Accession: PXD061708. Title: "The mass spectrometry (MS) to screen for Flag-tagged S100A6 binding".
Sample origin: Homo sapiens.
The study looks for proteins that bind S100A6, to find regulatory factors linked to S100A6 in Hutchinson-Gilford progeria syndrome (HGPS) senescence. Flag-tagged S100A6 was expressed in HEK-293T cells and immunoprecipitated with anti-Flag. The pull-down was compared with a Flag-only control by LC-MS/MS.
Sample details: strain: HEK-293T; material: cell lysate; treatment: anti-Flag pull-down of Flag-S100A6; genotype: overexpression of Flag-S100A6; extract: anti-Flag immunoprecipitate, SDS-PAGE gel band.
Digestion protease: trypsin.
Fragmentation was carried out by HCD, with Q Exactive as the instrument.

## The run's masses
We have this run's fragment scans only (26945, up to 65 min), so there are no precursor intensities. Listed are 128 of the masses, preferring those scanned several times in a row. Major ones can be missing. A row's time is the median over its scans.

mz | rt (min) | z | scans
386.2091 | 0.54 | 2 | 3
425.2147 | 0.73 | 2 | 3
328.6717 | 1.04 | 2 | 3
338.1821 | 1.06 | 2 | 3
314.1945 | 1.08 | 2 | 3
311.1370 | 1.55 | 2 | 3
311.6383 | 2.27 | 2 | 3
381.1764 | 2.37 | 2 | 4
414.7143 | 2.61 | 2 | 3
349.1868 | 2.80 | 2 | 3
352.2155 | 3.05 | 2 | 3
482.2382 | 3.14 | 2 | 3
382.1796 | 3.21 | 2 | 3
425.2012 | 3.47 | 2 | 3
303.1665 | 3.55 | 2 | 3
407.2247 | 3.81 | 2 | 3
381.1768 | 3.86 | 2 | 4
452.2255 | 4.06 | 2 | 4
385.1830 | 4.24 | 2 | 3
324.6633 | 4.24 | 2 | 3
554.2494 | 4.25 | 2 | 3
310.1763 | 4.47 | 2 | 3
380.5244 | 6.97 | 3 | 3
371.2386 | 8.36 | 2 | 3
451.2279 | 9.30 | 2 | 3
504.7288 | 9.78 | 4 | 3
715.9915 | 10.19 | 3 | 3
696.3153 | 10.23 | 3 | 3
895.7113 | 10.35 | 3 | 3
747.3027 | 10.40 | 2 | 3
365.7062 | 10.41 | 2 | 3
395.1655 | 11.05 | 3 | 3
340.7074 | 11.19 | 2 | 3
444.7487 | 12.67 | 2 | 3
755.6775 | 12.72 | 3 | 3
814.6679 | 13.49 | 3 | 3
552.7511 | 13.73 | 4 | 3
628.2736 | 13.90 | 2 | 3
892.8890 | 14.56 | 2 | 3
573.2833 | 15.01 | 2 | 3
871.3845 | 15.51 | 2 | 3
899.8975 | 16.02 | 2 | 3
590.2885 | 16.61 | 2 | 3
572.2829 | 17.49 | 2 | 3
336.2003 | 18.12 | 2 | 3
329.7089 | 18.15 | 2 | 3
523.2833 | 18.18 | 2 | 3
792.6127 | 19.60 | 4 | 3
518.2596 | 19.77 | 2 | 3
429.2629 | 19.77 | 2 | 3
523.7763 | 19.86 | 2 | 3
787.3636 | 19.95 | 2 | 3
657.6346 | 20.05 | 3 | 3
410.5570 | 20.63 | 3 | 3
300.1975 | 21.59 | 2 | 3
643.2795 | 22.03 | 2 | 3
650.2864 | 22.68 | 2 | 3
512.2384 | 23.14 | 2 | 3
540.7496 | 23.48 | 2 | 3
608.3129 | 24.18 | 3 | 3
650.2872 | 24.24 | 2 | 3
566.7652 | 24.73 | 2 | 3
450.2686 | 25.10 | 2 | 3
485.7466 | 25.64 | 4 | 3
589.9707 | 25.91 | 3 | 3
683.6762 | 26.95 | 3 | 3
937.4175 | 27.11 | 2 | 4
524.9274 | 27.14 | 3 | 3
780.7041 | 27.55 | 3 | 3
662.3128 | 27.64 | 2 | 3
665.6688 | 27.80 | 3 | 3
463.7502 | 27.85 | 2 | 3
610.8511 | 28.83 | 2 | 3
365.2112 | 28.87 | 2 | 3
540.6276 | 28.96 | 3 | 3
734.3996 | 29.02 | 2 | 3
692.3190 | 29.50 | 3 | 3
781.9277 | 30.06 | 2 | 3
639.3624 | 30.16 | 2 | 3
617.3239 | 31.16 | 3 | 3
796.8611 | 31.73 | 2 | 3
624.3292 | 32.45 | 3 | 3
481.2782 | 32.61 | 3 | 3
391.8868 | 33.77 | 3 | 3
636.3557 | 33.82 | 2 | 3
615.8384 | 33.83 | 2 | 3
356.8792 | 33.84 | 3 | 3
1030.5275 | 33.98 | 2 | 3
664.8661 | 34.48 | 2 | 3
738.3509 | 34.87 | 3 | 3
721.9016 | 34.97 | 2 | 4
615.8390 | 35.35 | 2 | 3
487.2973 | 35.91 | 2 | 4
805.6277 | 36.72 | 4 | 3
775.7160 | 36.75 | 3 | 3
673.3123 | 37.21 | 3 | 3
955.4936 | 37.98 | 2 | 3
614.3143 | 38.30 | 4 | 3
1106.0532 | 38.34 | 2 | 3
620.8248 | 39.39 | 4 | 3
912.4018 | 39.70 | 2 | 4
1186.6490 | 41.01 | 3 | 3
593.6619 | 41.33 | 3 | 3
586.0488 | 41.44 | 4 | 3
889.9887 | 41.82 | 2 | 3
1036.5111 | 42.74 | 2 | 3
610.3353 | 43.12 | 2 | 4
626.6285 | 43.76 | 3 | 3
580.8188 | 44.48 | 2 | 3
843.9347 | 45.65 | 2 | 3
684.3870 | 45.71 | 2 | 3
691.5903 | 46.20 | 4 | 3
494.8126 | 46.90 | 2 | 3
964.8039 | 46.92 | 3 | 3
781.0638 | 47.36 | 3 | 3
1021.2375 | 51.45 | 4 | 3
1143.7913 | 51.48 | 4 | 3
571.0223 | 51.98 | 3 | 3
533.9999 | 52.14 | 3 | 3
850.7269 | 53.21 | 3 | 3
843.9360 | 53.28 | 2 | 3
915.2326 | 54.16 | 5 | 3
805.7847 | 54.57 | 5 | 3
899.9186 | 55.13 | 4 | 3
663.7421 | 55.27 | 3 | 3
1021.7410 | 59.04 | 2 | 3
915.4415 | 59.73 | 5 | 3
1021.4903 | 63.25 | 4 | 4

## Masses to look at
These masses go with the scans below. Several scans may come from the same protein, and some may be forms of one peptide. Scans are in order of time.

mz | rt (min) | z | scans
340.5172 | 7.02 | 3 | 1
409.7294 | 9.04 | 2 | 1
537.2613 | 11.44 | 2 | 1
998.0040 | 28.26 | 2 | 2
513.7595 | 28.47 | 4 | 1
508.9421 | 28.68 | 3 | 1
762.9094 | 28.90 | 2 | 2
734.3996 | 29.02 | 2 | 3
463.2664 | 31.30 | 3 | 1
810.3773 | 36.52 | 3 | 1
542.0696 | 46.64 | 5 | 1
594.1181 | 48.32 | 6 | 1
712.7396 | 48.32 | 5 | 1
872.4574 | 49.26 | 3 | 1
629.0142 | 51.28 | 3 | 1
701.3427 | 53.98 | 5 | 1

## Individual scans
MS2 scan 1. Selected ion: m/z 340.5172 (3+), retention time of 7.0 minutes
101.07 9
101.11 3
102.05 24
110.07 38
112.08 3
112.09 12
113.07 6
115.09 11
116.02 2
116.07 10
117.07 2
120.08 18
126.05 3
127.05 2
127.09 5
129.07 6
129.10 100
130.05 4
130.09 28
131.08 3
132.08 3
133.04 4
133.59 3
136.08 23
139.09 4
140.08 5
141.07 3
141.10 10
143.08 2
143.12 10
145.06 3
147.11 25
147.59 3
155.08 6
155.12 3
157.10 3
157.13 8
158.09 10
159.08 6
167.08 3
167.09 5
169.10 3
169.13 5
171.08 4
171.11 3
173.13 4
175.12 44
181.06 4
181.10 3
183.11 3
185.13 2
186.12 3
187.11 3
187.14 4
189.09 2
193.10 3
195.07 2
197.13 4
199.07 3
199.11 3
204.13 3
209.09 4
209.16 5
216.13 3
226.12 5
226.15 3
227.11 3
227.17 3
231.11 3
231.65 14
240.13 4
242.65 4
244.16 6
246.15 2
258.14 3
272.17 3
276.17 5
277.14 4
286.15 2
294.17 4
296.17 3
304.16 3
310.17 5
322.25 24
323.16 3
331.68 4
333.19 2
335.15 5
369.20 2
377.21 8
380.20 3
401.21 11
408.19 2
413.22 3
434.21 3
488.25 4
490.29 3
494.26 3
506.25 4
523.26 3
Assignments:
175.12: y1
304.16: y2
401.21: y3
294.17: b2
147.59: b2(2+)
490.29: b4
310.17: b5(2+)
158.09: y1-NH3
286.15: y2-H2O
277.14: b2-NH3
187.11: b3-H2O(2+)
102.05: E immonium
110.07: H immonium
112.09: R-NH3 immonium
Interpretation: HRPVEPER (0.95)
From: Large ribosomal subunit protein bL19m (MRPL19, P49406)

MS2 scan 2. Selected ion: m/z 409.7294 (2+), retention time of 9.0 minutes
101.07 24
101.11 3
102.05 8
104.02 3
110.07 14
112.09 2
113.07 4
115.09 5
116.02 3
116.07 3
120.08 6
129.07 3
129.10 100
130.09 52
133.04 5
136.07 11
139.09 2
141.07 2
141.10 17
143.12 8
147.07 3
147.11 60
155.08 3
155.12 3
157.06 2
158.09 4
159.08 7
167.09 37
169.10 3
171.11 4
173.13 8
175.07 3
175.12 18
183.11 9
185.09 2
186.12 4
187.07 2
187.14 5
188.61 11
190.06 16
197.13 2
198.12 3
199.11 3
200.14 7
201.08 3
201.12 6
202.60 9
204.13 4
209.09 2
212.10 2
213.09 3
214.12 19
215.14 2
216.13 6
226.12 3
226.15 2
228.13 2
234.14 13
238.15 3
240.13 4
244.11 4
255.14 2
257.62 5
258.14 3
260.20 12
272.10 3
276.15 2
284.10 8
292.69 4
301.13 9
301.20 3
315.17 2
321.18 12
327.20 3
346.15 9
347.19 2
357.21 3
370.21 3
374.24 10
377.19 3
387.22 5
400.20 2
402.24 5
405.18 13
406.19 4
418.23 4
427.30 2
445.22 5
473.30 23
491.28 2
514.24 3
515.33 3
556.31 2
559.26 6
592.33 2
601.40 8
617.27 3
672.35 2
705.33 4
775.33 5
Assignments:
147.11: y1
260.20: y2
374.24: y3
200.14: b2
445.22: b4
559.26: b5
672.35: b6
129.10: y1-H2O
130.09: y1-NH3
357.21: y3-NH3
183.11: b2-NH3
101.11: a1
Interpretation: KANMNLK (0.80)
From: Nuclear body protein SP140-like protein (SP140L, Q9H930), if the peptide is right

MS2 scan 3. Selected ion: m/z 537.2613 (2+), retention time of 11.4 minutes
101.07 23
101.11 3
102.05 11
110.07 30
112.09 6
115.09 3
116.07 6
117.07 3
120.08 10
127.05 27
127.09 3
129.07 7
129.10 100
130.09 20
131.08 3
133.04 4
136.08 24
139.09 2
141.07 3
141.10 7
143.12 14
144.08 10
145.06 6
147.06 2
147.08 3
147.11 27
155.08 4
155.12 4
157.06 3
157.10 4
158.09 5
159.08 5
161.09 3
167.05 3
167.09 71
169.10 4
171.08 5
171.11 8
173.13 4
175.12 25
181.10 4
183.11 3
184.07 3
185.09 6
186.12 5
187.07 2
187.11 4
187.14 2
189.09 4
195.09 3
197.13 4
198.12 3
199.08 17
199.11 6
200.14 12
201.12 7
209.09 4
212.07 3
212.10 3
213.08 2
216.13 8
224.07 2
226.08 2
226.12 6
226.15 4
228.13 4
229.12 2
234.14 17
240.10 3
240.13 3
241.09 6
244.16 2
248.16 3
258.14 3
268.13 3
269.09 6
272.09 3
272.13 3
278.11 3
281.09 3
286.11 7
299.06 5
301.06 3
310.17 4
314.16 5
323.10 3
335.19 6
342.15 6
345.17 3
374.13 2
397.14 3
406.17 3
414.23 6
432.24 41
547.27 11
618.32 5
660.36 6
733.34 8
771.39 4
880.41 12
Assignments:
147.11: y1
234.14: y2
335.19: y3
432.24: y4
547.27: y5
660.36: y6
286.11: b2
129.10: y1-H2O
130.09: y1-NH3
216.13: y2-H2O
414.23: y4-H2O
771.39: y7-NH3
269.09: b2-NH3
397.14: b3-NH3
144.08: a1
101.07: Q immonium
101.11: K immonium
Interpretation: [+57.0215]-NNQLDPTSK (0.75)
From: Acylglycerol kinase, mitochondrial (AGK, Q53H12), if the peptide is right

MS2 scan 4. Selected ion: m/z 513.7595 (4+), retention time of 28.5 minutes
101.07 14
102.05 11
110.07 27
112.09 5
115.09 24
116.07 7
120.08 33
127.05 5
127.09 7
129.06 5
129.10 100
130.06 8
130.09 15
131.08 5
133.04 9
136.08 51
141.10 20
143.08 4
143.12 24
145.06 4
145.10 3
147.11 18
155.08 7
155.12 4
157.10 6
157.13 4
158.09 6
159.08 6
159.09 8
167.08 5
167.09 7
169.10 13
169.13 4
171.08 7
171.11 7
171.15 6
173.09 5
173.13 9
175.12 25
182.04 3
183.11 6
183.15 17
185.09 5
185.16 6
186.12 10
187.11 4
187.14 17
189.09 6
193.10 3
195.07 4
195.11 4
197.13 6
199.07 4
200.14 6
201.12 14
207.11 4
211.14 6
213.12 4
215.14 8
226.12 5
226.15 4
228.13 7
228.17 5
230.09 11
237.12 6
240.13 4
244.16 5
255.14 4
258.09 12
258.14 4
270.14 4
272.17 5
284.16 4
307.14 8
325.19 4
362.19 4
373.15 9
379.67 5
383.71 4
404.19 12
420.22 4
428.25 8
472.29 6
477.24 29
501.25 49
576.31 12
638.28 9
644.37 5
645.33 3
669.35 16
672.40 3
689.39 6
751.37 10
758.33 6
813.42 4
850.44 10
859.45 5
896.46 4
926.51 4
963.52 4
Assignments:
147.11: y1
307.14: y2
404.19: y3
501.25: y4
758.33: y6
379.67: y6(2+)
186.12: b1
428.25: b3
669.35: b6
383.71: b7(2+)
129.10: y1-H2O
130.09: y1-NH3
141.10: b2-H2O(2+)
102.05: E immonium
133.04: C(cam) immonium
Interpretation: [+57.0215]-KLEPSGPISTINPC[+57.0215]PPC[+57.0215]K (0.35)

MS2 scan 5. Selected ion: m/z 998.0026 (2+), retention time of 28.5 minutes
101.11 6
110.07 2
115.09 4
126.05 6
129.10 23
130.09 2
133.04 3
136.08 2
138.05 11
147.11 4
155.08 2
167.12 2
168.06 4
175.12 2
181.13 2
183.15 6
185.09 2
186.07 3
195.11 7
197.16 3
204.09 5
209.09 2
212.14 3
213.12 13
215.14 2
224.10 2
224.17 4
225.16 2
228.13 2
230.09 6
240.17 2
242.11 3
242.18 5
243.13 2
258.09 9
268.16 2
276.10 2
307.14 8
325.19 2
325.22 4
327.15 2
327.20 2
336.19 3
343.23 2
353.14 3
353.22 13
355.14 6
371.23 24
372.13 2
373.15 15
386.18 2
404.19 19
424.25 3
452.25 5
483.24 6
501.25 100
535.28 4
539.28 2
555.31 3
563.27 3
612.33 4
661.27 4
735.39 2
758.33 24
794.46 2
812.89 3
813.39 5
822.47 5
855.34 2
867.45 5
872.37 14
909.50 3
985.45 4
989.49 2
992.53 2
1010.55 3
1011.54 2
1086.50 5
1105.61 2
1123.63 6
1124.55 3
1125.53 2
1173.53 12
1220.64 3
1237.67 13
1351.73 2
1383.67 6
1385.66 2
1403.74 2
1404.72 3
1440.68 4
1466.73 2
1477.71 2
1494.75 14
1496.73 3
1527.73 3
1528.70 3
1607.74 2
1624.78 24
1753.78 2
Assignments:
147.11: y1
307.14: y2
404.19: y3
501.25: y4
661.27: y5
758.33: y6
872.37: y7
985.45: y8
1086.50: y9
1173.53: y10
1383.67: y12
1440.68: y13
1527.73: y14
1624.78: y15
812.89: y15(2+)
242.18: b2
371.23: b3
555.31: b5
612.33: b6
822.47: b8
909.50: b9
1010.55: b10
1123.63: b11
1237.67: b12
1494.75: b14
129.10: y1-H2O
130.09: y1-NH3
386.18: y3-H2O
483.24: y4-H2O
855.34: y7-NH3
1607.74: y15-NH3
224.17: b2-H2O
225.16: b2-NH3
353.22: b3-H2O
992.53: b10-H2O
1105.61: b11-H2O
1220.64: b12-NH3
101.11: a1
343.23: a3
989.49: parent-NH3(2+)
155.08: GP internal
167.12: PP-CO internal
185.09: PS internal
195.11: PP internal
215.14: TI internal
224.10: PSG-H2O internal
228.13: IN internal
230.09: PC[+57.0215]-CO internal
242.11: PSG internal
243.13: LE internal
258.09: PC[+57.0215] internal
268.16: GPI internal
325.19: INP internal
355.14: PC[+57.0215]P internal
372.13: NPC[+57.0215] internal
452.25: PSGPI internal
539.28: PSGPIS internal
133.04: C(cam) immonium
813.39: y15(2+) iso1
Interpretation: KLEPSGPISTINPC[+57.0215]PPC[+57.0215]K (0.99)

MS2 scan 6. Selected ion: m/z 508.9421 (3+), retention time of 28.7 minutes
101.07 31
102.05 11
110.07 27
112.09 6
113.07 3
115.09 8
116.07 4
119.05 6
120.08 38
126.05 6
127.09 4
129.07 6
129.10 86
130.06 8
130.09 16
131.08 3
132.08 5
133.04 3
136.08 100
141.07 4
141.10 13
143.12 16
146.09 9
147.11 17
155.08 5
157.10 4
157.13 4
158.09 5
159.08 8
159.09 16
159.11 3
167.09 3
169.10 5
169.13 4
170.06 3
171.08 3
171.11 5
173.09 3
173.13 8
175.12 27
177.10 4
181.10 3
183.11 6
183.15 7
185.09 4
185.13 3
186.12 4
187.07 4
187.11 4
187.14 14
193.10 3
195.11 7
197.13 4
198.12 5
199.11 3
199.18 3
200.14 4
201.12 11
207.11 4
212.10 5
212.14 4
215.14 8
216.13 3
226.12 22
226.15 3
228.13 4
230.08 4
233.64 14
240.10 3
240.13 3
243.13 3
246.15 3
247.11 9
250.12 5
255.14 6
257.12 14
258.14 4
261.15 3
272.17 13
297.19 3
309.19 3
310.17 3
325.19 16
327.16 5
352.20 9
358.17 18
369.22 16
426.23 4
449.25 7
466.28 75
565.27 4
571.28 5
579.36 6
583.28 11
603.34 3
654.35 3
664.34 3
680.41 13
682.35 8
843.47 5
Assignments:
175.12: y1
272.17: y2
369.22: y3
466.28: y4
233.64: y4(2+)
579.36: y5
680.41: y6
843.47: y7
129.07: b1
257.12: b2
358.17: b3
583.28: b5
682.35: b6
158.09: y1-NH3
255.14: y2-NH3
352.20: y3-NH3
449.25: y4-NH3
240.10: b2-NH3
565.27: b5-H2O
664.34: b6-H2O
101.07: a1
654.35: a6
171.11: TP-CO internal
181.10: TP-H2O internal
187.14: TI-CO internal
195.11: PP internal
197.13: TI-H2O internal
198.12: PQ-CO internal
199.11: TP internal
200.14: QV-CO internal
215.14: TI internal
226.12: PQ internal
228.13: QV internal
325.19: PQV internal
327.16: QTP internal
426.23: TPQV internal
112.09: R-NH3 immonium
136.08: Y immonium
Interpretation: [+57.0215]-AQTPQVYTIPPPR (0.90)

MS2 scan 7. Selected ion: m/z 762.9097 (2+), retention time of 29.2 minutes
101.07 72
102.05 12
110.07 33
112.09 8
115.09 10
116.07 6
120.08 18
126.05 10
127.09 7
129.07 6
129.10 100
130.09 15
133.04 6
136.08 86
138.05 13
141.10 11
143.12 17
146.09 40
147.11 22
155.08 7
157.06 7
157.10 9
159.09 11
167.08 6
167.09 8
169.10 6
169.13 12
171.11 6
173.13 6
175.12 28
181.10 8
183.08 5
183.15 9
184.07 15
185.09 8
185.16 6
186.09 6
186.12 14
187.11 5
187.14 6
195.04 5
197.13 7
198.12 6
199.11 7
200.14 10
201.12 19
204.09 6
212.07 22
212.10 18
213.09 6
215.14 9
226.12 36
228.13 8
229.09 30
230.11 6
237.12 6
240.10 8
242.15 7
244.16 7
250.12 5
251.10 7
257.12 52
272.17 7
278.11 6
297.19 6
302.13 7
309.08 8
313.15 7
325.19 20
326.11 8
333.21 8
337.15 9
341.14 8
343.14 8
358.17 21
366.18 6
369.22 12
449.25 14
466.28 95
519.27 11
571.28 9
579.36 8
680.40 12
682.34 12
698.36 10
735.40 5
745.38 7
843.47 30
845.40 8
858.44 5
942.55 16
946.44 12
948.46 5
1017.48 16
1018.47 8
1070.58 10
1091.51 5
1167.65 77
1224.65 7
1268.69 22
Same neutral mass as scan 6, in a different charge state. Shared peaks include that scan's b3, y1, y2, y3, y4, y5, y6 and y7.
Assignments:
175.12: y1
272.17: y2
369.22: y3
466.28: y4
579.36: y5
680.40: y6
843.47: y7
1070.58: y9
1167.65: y10
1268.69: y11
129.07: b1
257.12: b2
358.17: b3
449.25: y4-NH3
240.10: b2-NH3
341.14: b3-NH3
101.07: a1
325.19: PQV internal
112.09: R-NH3 immonium
136.08: Y immonium
Interpretation: [+57.0215]-AQTPQVYTIPPPR (0.85)

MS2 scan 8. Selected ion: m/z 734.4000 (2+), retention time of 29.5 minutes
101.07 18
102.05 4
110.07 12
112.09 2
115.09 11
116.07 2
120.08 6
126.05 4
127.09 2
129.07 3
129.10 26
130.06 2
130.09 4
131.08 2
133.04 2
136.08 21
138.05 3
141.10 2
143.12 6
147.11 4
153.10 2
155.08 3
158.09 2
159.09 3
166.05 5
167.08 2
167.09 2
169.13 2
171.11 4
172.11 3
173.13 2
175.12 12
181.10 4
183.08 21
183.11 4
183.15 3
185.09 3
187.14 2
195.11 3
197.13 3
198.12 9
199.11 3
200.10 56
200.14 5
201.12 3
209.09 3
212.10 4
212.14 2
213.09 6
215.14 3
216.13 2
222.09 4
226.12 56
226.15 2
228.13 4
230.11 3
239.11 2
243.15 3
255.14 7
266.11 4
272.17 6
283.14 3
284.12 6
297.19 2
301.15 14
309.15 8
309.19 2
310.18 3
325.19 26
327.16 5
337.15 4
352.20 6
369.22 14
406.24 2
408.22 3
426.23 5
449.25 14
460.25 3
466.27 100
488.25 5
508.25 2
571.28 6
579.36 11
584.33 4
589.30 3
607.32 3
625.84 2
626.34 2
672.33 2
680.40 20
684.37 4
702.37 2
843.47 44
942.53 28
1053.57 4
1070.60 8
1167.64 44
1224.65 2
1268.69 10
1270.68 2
Against scan 6, this peptide measures about 57.02 Da lighter. The peaks in common include scan 6's y1, y2, y3, y4, y5, y6 and y7. Shifted by that mass: scan 6's b2 to 200.10, b3 to 301.15.
Assignments:
175.12: y1
272.17: y2
369.22: y3
466.27: y4
579.36: y5
680.40: y6
843.47: y7
942.53: y8
1070.60: y9
1167.64: y10
584.33: y10(2+)
1268.69: y11
200.10: b2
301.15: b3
158.09: y1-NH3
255.14: y2-NH3
352.20: y3-NH3
449.25: y4-NH3
1053.57: y9-NH3
625.84: y11-H2O(2+)
626.34: y11-NH3(2+)
183.08: b2-NH3
283.14: b3-H2O
284.12: b3-NH3
508.25: b5-H2O
607.32: b6-H2O
172.11: a2
171.11: TP-CO internal
181.10: TP-H2O internal
187.14: TI-CO internal
195.11: PP internal
197.13: TI-H2O internal
198.12: PQ-CO internal
199.11: TP internal
200.14: QV-CO internal
212.10: QT-H2O internal
215.14: TI internal
226.12: PQ internal
228.13: QV internal
230.11: QT internal
309.15: QTP-H2O internal
325.19: PQV internal
327.16: QTP internal
426.23: TPQV internal
488.25: PQVY internal
589.30: PQVYT internal
702.37: PQVYTI internal
101.07: Q immonium
112.09: R-NH3 immonium
136.08: Y immonium
Interpretation: AQTPQVYTIPPPR (0.99)

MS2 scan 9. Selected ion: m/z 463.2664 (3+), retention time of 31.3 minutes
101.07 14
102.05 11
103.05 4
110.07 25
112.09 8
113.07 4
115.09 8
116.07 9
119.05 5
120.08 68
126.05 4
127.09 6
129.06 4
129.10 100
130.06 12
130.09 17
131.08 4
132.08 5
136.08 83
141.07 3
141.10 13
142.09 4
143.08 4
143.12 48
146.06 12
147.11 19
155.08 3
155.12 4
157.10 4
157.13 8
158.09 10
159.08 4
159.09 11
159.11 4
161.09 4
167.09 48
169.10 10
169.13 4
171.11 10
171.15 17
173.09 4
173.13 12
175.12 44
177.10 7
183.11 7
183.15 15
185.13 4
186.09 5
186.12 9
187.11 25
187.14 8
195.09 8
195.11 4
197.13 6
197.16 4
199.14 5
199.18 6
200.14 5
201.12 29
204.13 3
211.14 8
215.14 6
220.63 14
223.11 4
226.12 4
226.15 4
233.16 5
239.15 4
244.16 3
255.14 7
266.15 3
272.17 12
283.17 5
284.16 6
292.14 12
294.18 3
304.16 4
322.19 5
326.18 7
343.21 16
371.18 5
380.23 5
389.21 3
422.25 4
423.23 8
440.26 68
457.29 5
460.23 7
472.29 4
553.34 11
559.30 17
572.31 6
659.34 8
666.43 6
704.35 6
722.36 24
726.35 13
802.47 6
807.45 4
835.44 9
Assignments:
175.12: y1
343.21: y3
440.26: y4
220.63: y4(2+)
553.34: y5
666.43: y6
195.09: b1
292.14: b2
460.23: b4
559.30: b5
722.36: b6
835.44: b7
158.09: y1-NH3
326.18: y3-NH3
422.25: y4-H2O
423.23: y4-NH3
371.18: b3-H2O
704.35: b6-H2O
167.09: a1
266.15: PPA internal
110.07: H immonium
112.09: R-NH3 immonium
136.08: Y immonium
Interpretation: [+57.0215]-HPPAVYLLPPAR (0.45); H[+57.0215]PPAVYLLPPAR (0.40)
The doubt is over which residue is modified.

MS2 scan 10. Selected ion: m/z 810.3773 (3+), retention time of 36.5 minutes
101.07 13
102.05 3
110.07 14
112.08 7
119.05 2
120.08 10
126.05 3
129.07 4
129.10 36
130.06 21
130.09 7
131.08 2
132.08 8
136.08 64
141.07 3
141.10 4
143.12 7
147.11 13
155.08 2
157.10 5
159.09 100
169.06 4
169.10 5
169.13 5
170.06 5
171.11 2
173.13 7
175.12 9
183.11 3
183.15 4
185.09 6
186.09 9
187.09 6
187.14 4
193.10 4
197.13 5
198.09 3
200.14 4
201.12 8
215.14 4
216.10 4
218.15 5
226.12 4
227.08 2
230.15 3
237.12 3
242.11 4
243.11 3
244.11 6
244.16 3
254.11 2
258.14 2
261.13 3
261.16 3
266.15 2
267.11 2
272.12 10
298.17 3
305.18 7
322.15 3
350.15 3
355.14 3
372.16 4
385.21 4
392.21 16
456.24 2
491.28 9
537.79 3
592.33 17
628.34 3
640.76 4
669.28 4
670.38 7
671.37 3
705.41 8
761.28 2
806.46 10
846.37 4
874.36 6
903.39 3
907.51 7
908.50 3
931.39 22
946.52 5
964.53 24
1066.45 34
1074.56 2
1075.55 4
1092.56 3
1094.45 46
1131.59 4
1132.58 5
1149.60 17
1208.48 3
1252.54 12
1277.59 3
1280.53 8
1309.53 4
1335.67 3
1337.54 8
Assignments:
147.11: y1
218.15: y2
305.18: y3
392.21: y4
491.28: y5
592.33: y6
705.41: y7
806.46: y8
907.51: y9
964.53: y10
1149.60: y12
129.10: y1-H2O
130.09: y1-NH3
200.14: y2-H2O
201.12: y2-NH3
946.52: y10-H2O
1075.55: y11-NH3
537.79: y11-H2O(2+)
1131.59: y12-H2O
1132.58: y12-NH3
186.09: GQ internal
187.14: TL-CO internal
197.13: TL-H2O internal
198.09: TN-H2O internal
215.14: TL internal
216.10: TN internal
243.11: GQG internal
244.11: WG internal
322.15: YW-CO internal
350.15: YW internal
372.16: WGQ internal
101.07: Q immonium
136.08: Y immonium
159.09: W immonium
Interpretation: VDYGTNYDYWGQGTTLTVSSAK with an M+3 precursor (0.95)

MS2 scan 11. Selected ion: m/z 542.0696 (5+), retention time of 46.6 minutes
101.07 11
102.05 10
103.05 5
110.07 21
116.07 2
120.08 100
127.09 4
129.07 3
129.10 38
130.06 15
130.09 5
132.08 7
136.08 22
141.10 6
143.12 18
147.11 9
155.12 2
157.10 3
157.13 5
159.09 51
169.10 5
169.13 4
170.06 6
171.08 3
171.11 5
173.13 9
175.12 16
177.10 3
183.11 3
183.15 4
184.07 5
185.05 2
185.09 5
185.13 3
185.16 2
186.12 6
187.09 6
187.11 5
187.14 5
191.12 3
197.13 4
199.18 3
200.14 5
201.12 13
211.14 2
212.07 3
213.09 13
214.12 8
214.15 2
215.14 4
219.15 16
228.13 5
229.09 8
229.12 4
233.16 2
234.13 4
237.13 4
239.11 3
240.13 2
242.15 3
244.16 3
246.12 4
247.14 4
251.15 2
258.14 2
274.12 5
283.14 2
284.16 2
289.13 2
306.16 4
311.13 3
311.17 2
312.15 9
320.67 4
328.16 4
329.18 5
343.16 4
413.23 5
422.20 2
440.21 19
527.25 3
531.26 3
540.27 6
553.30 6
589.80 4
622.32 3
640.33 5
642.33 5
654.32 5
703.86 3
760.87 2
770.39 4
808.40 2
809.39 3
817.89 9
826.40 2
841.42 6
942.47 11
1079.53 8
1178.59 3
Assignments:
175.12: y1
413.23: y3
642.33: y5
770.39: y6
841.42: y7
942.47: y8
1079.53: y9
540.27: y9(2+)
1178.59: y10
589.80: y10(2+)
654.32: y11(2+)
703.86: y12(2+)
760.87: y13(2+)
817.89: y14(2+)
213.09: b2
312.15: b3
440.21: b4
553.30: b5
640.33: b6
826.40: b7
531.26: y9-H2O(2+)
422.20: b4-H2O
622.32: b6-H2O
808.40: b7-H2O
809.39: b7-NH3
185.09: a2
284.16: a3
173.13: IS-CO internal
183.11: IS-H2O internal
186.12: VN-CO internal
200.14: VQ-CO internal
201.12: IS internal
214.12: VN internal
214.15: QI-CO internal
219.15: FV-CO internal
228.13: VQ internal
229.09: NN internal
229.12: VE internal
237.13: VH internal
239.11: HT internal
242.15: QI internal
246.12: SW-CO internal
247.14: FV internal
274.12: SW internal
311.17: QIS-H2O internal
328.16: VNN internal
329.18: QIS internal
343.16: DVQ internal
101.07: Q immonium
102.05: E immonium
110.07: H immonium
120.08: F immonium
159.09: W immonium
Interpretation: PDVQISWFVNNVEVHTAQTQTHR (0.99)

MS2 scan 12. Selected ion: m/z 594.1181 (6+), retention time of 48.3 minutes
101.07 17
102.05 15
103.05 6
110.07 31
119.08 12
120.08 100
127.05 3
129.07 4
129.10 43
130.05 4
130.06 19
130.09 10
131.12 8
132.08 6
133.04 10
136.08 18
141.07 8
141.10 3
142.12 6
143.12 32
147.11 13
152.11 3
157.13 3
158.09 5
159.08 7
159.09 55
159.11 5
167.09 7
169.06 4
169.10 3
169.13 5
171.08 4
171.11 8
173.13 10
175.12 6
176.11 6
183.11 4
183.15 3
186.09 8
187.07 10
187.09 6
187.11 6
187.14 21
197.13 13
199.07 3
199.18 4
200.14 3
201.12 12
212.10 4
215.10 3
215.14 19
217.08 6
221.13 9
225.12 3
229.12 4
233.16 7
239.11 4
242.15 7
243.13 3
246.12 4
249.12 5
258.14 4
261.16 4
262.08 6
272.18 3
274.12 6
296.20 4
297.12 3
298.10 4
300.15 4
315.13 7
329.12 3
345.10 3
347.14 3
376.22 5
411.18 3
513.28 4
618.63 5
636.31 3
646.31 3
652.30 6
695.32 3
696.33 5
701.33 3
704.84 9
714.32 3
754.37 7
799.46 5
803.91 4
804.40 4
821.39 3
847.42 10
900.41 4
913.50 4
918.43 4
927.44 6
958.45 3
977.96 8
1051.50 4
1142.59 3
Assignments:
147.11: y1
376.22: y3
513.28: y4
821.39: y6
958.45: y7
1142.59: y9
636.31: y10(2+)
704.84: y11(2+)
754.37: y12(2+)
803.91: y13(2+)
847.42: y14(2+)
927.44: y15(2+)
618.63: y15(3+)
977.96: y16(2+)
652.30: y16(3+)
1051.50: y17(2+)
701.33: y17(3+)
215.14: b2
918.43: b8
129.10: y1-H2O
130.09: y1-NH3
258.14: y2-NH3
696.33: y11-NH3(2+)
197.13: b2-H2O
296.20: b3-H2O
714.32: b7-H2O
900.41: b8-H2O
187.14: a2
158.09: QG-CO internal
159.08: GE-CO internal
159.11: SV-CO internal
169.06: GE-H2O internal
169.10: SV-H2O internal
173.13: TV-CO internal
183.11: TV-H2O internal
186.09: QG internal
187.07: GE internal
187.11: SV internal
199.07: DT-H2O internal
201.12: TV internal
215.10: VD internal
217.08: DT internal
221.13: FT-CO internal
225.12: EI-H2O internal
233.16: IF-CO internal
239.11: HT internal
242.15: LQ internal
243.13: EI internal
246.12: SW-CO internal
249.12: FT internal
261.16: IF internal
262.08: TC[+57.0215] internal
274.12: SW internal
297.12: QGE-H2O internal
300.15: GEI internal
315.13: QGE internal
329.12: C[+57.0215]SV-H2O internal
347.14: C[+57.0215]SV internal
101.07: Q immonium
102.05: E immonium
110.07: H immonium
120.08: F immonium
133.04: C(cam) immonium
159.09: W immonium
Interpretation: LTVDTDSWLQGEIFTC[+57.0215]SVVHEALHNH[+57.0215]HTQK (0.55); LTVDTDSWLQGEIFTC[+57.0215]SVVHEALH[+57.0215]NHHTQK (0.10); LTVDTDSWLQGEIFTC[+57.0215]SVVHEALHNHH[+57.0215]TQK (0.05)
The doubt is over which residue is modified.

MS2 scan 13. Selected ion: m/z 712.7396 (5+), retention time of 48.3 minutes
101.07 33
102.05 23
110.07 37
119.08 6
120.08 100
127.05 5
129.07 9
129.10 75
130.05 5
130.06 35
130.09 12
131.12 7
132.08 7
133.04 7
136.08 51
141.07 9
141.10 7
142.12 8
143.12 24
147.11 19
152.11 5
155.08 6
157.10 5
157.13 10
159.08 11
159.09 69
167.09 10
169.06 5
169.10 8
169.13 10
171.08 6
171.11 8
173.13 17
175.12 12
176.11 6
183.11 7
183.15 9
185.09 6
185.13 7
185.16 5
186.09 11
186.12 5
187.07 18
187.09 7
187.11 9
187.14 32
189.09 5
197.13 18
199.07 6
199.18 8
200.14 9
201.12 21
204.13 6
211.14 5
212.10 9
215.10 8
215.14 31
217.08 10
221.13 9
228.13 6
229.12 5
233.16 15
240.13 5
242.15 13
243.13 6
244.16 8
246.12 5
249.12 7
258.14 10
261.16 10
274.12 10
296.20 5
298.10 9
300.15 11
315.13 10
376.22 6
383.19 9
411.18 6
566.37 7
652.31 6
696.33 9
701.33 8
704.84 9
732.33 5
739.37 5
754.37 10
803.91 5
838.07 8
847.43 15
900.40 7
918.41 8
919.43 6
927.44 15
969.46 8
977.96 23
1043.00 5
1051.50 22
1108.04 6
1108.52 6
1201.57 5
Assignments:
147.11: y1
376.22: y3
704.84: y11(2+)
754.37: y12(2+)
803.91: y13(2+)
847.43: y14(2+)
927.44: y15(2+)
977.96: y16(2+)
652.31: y16(3+)
1051.50: y17(2+)
701.33: y17(3+)
1108.04: y18(2+)
215.14: b2
918.41: b8
129.10: y1-H2O
130.09: y1-NH3
258.14: y2-NH3
696.33: y11-NH3(2+)
969.46: y16-NH3(2+)
197.13: b2-H2O
296.20: b3-H2O
900.40: b8-H2O
187.14: a2
300.15: GEI internal
315.13: QGE internal
101.07: Q immonium
102.05: E immonium
110.07: H immonium
120.08: F immonium
133.04: C(cam) immonium
159.09: W immonium
Interpretation: LTVDTDSWLQGEIFTC[+57.0215]SVVHEALHNHH[+57.0215]TQK (0.10); LTVDTDSWLQGEIFTC[+57.0215]SVVHEALHNH[+57.0215]HTQK (0.10); LTVDTDSWLQGEIFTC[+57.0215]SVVHEALH[+57.0215]NHHTQK (0.10); LTVDTDSWLQGEIFTC[+57.0215]SVVH[+57.0215]EALHNHHTQK (0.05)
The doubt is over which residue is modified.

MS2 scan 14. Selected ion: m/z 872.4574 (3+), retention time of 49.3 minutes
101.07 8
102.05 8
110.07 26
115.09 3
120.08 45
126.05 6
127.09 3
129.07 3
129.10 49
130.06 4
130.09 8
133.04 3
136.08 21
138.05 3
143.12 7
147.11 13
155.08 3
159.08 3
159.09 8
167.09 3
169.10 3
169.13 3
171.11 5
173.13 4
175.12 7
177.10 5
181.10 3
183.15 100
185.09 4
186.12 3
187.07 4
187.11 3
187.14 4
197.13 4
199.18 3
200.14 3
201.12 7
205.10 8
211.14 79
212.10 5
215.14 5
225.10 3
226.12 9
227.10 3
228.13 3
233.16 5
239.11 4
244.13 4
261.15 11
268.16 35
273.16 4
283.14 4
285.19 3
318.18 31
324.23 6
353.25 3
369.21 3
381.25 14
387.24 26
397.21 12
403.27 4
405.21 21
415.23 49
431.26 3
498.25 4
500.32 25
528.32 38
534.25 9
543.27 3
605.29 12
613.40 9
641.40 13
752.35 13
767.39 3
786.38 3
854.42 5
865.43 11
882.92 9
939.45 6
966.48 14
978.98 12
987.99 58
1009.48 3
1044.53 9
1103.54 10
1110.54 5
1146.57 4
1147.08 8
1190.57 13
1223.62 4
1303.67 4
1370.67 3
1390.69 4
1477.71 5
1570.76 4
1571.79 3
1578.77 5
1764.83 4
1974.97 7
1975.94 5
Assignments:
147.11: y1
261.15: y2
318.18: y3
405.21: y4
534.25: y5
605.29: y6
752.35: y7
865.43: y8
966.48: y9
1103.54: y10
1190.57: y11
1303.67: y12
1390.69: y13
1477.71: y14
1578.77: y15
854.42: y16(2+)
1764.83: y17
882.92: y17(2+)
939.45: y18(2+)
1974.97: y19
987.99: y19(2+)
1044.53: y20(2+)
1146.57: y22(2+)
211.14: b2
324.23: b3
381.25: b4
528.32: b5
641.40: b6
129.10: y1-H2O
130.09: y1-NH3
244.13: y2-NH3
543.27: y10-H2O(2+)
978.98: y19-H2O(2+)
183.15: a2
353.25: a4
500.32: a5
613.40: a6
143.12: IG-CO internal
159.08: GE-CO internal
171.11: IG internal
173.13: SL-CO internal
177.10: GF-CO internal
187.07: GE internal
187.14: TL-CO internal
197.13: TL-H2O internal
201.12: SL internal
205.10: GF internal
215.14: TL internal
225.10: SH internal
239.11: HT internal
268.16: PIG internal
397.21: PLGE internal
415.23: PIGF internal
431.26: IGFI internal
498.25: PLGET internal
102.05: E immonium
110.07: H immonium
120.08: F immonium
1147.08: y22(2+) iso1
Interpretation: IPIGFIPLGETSSLSHTLFAESGNK (0.99)
From: Acylglycerol kinase, mitochondrial (AGK, Q53H12)

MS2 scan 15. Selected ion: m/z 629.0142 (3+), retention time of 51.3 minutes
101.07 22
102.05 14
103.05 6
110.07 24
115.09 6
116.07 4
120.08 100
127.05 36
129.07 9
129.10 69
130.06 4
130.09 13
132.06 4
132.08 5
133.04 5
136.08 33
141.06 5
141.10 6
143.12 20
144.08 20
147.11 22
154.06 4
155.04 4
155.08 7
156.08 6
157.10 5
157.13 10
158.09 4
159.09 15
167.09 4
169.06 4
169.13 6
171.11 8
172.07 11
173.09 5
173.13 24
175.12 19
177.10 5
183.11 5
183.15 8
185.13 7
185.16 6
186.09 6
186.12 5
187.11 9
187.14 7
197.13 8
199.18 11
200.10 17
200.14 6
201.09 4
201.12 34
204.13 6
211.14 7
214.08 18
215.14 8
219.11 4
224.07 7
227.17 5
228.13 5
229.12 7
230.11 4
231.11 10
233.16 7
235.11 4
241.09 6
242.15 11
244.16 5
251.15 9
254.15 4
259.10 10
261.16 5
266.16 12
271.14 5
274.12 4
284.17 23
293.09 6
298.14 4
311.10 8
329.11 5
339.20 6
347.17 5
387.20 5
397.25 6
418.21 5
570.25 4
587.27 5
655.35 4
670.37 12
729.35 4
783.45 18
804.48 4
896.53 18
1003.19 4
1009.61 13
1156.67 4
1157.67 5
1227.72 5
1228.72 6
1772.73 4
Assignments:
147.11: y1
284.17: y2
397.25: y3
670.37: y5
783.45: y6
896.53: y7
1009.61: y8
1156.67: y9
1227.72: y10
172.07: b1
259.10: b2
587.27: b6
729.35: b8
129.10: y1-H2O
130.09: y1-NH3
266.16: y2-H2O
241.09: b2-H2O
329.11: b3-NH3
570.25: b6-NH3
144.08: a1
231.11: a2
200.10: AGA internal
242.15: LAG internal
271.14: AGAA internal
347.17: GAAF internal
387.20: LLC[+57.0215] internal
110.07: H immonium
120.08: F immonium
133.04: C(cam) immonium
1157.67: y9 iso1
1228.72: y10 iso1
Interpretation: [+57.0215]-NSSLAGAAFLLLC[+57.0215]LLHK (0.90)
From: ATP-binding cassette sub-family D member 3 (ABCD3, P28288)

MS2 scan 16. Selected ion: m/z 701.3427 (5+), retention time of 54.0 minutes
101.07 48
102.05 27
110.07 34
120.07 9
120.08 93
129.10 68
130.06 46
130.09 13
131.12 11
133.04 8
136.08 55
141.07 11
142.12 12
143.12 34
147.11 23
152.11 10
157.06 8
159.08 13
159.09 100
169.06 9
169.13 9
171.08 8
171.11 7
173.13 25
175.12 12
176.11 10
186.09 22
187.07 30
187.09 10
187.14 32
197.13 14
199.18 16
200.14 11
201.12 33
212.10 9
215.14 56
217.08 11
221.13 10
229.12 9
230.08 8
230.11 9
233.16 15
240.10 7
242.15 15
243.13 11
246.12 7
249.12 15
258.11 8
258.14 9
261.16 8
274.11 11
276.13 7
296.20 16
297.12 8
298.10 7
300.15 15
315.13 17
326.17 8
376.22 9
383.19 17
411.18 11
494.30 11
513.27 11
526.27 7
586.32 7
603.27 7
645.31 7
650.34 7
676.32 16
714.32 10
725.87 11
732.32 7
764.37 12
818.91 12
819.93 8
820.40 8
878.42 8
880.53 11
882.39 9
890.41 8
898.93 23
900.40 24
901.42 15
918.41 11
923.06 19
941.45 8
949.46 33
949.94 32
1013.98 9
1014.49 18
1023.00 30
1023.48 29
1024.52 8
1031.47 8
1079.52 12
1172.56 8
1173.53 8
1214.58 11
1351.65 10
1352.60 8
Assignments:
147.11: y1
376.22: y3
513.27: y4
650.34: y5
764.37: y6
901.42: y7
1214.58: y10
1351.65: y11
676.32: y11(2+)
725.87: y12(2+)
818.91: y14(2+)
898.93: y15(2+)
949.46: y16(2+)
1023.00: y17(2+)
1079.52: y18(2+)
1172.56: y20(2+)
215.14: b2
645.31: b6
732.32: b7
918.41: b8
129.10: y1-H2O
130.09: y1-NH3
258.14: y2-NH3
890.41: y15-NH3(2+)
1013.98: y17-H2O(2+)
1014.49: y17-NH3(2+)
197.13: b2-H2O
296.20: b3-H2O
714.32: b7-H2O
900.40: b8-H2O
187.14: a2
159.08: GE-CO internal
169.06: GE-H2O internal
173.13: TV-CO internal
186.09: QG internal
187.07: GE internal
201.12: TV internal
212.10: TQ-H2O internal
217.08: DT internal
221.13: FT-CO internal
230.11: TQ internal
233.16: IF-CO internal
242.15: LQ internal
243.13: EI internal
246.12: SW-CO internal
249.12: FT internal
261.16: IF internal
274.11: SW internal
297.12: QGE-H2O internal
300.15: GEI internal
315.13: QGE internal
101.07: Q immonium
102.05: E immonium
110.07: H immonium
120.08: F immonium
133.04: C(cam) immonium
159.09: W immonium
Interpretation: LTVDTDSWLQGEIFTC[+57.0215]SVVHEALHNHHTQK (0.99)

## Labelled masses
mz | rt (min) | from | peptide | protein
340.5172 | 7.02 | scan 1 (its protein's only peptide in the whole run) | HRPVEPER | MRPL19 (rests on one peptide)
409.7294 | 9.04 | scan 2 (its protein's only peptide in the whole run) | KANMNLK (uncertain) | SP140L, if the peptide is right (rests on one peptide)
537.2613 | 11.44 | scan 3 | [+57.0215]-NNQLDPTSK (uncertain) | AGK, if the peptide is right
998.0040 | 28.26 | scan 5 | KLEPSGPISTINPC[+57.0215]PPC[+57.0215]K | -
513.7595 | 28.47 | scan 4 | [+57.0215]-KLEPSGPISTINPC[+57.0215]PPC[+57.0215]K (only a guess) | -
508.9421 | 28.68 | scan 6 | [+57.0215]-AQTPQVYTIPPPR | -
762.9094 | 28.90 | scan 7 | [+57.0215]-AQTPQVYTIPPPR | -
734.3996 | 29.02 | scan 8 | AQTPQVYTIPPPR | -
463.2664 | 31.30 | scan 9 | [+57.0215]-HPPAVYLLPPAR (site uncertain) | -
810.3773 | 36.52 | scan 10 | VDYGTNYDYWGQGTTLTVSSAK with an M+3 precursor | -
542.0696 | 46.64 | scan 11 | PDVQISWFVNNVEVHTAQTQTHR | -
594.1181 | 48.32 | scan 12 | LTVDTDSWLQGEIFTC[+57.0215]SVVHEALHNH[+57.0215]HTQK (uncertain) | -
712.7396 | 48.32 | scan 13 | LTVDTDSWLQGEIFTC[+57.0215]SVVHEALHNHH[+57.0215]TQK (only a guess) | -
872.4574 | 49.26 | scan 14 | IPIGFIPLGETSSLSHTLFAESGNK | AGK
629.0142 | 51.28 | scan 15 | [+57.0215]-NSSLAGAAFLLLC[+57.0215]LLHK | ABCD3
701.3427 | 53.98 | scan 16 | LTVDTDSWLQGEIFTC[+57.0215]SVVHEALHNHHTQK | -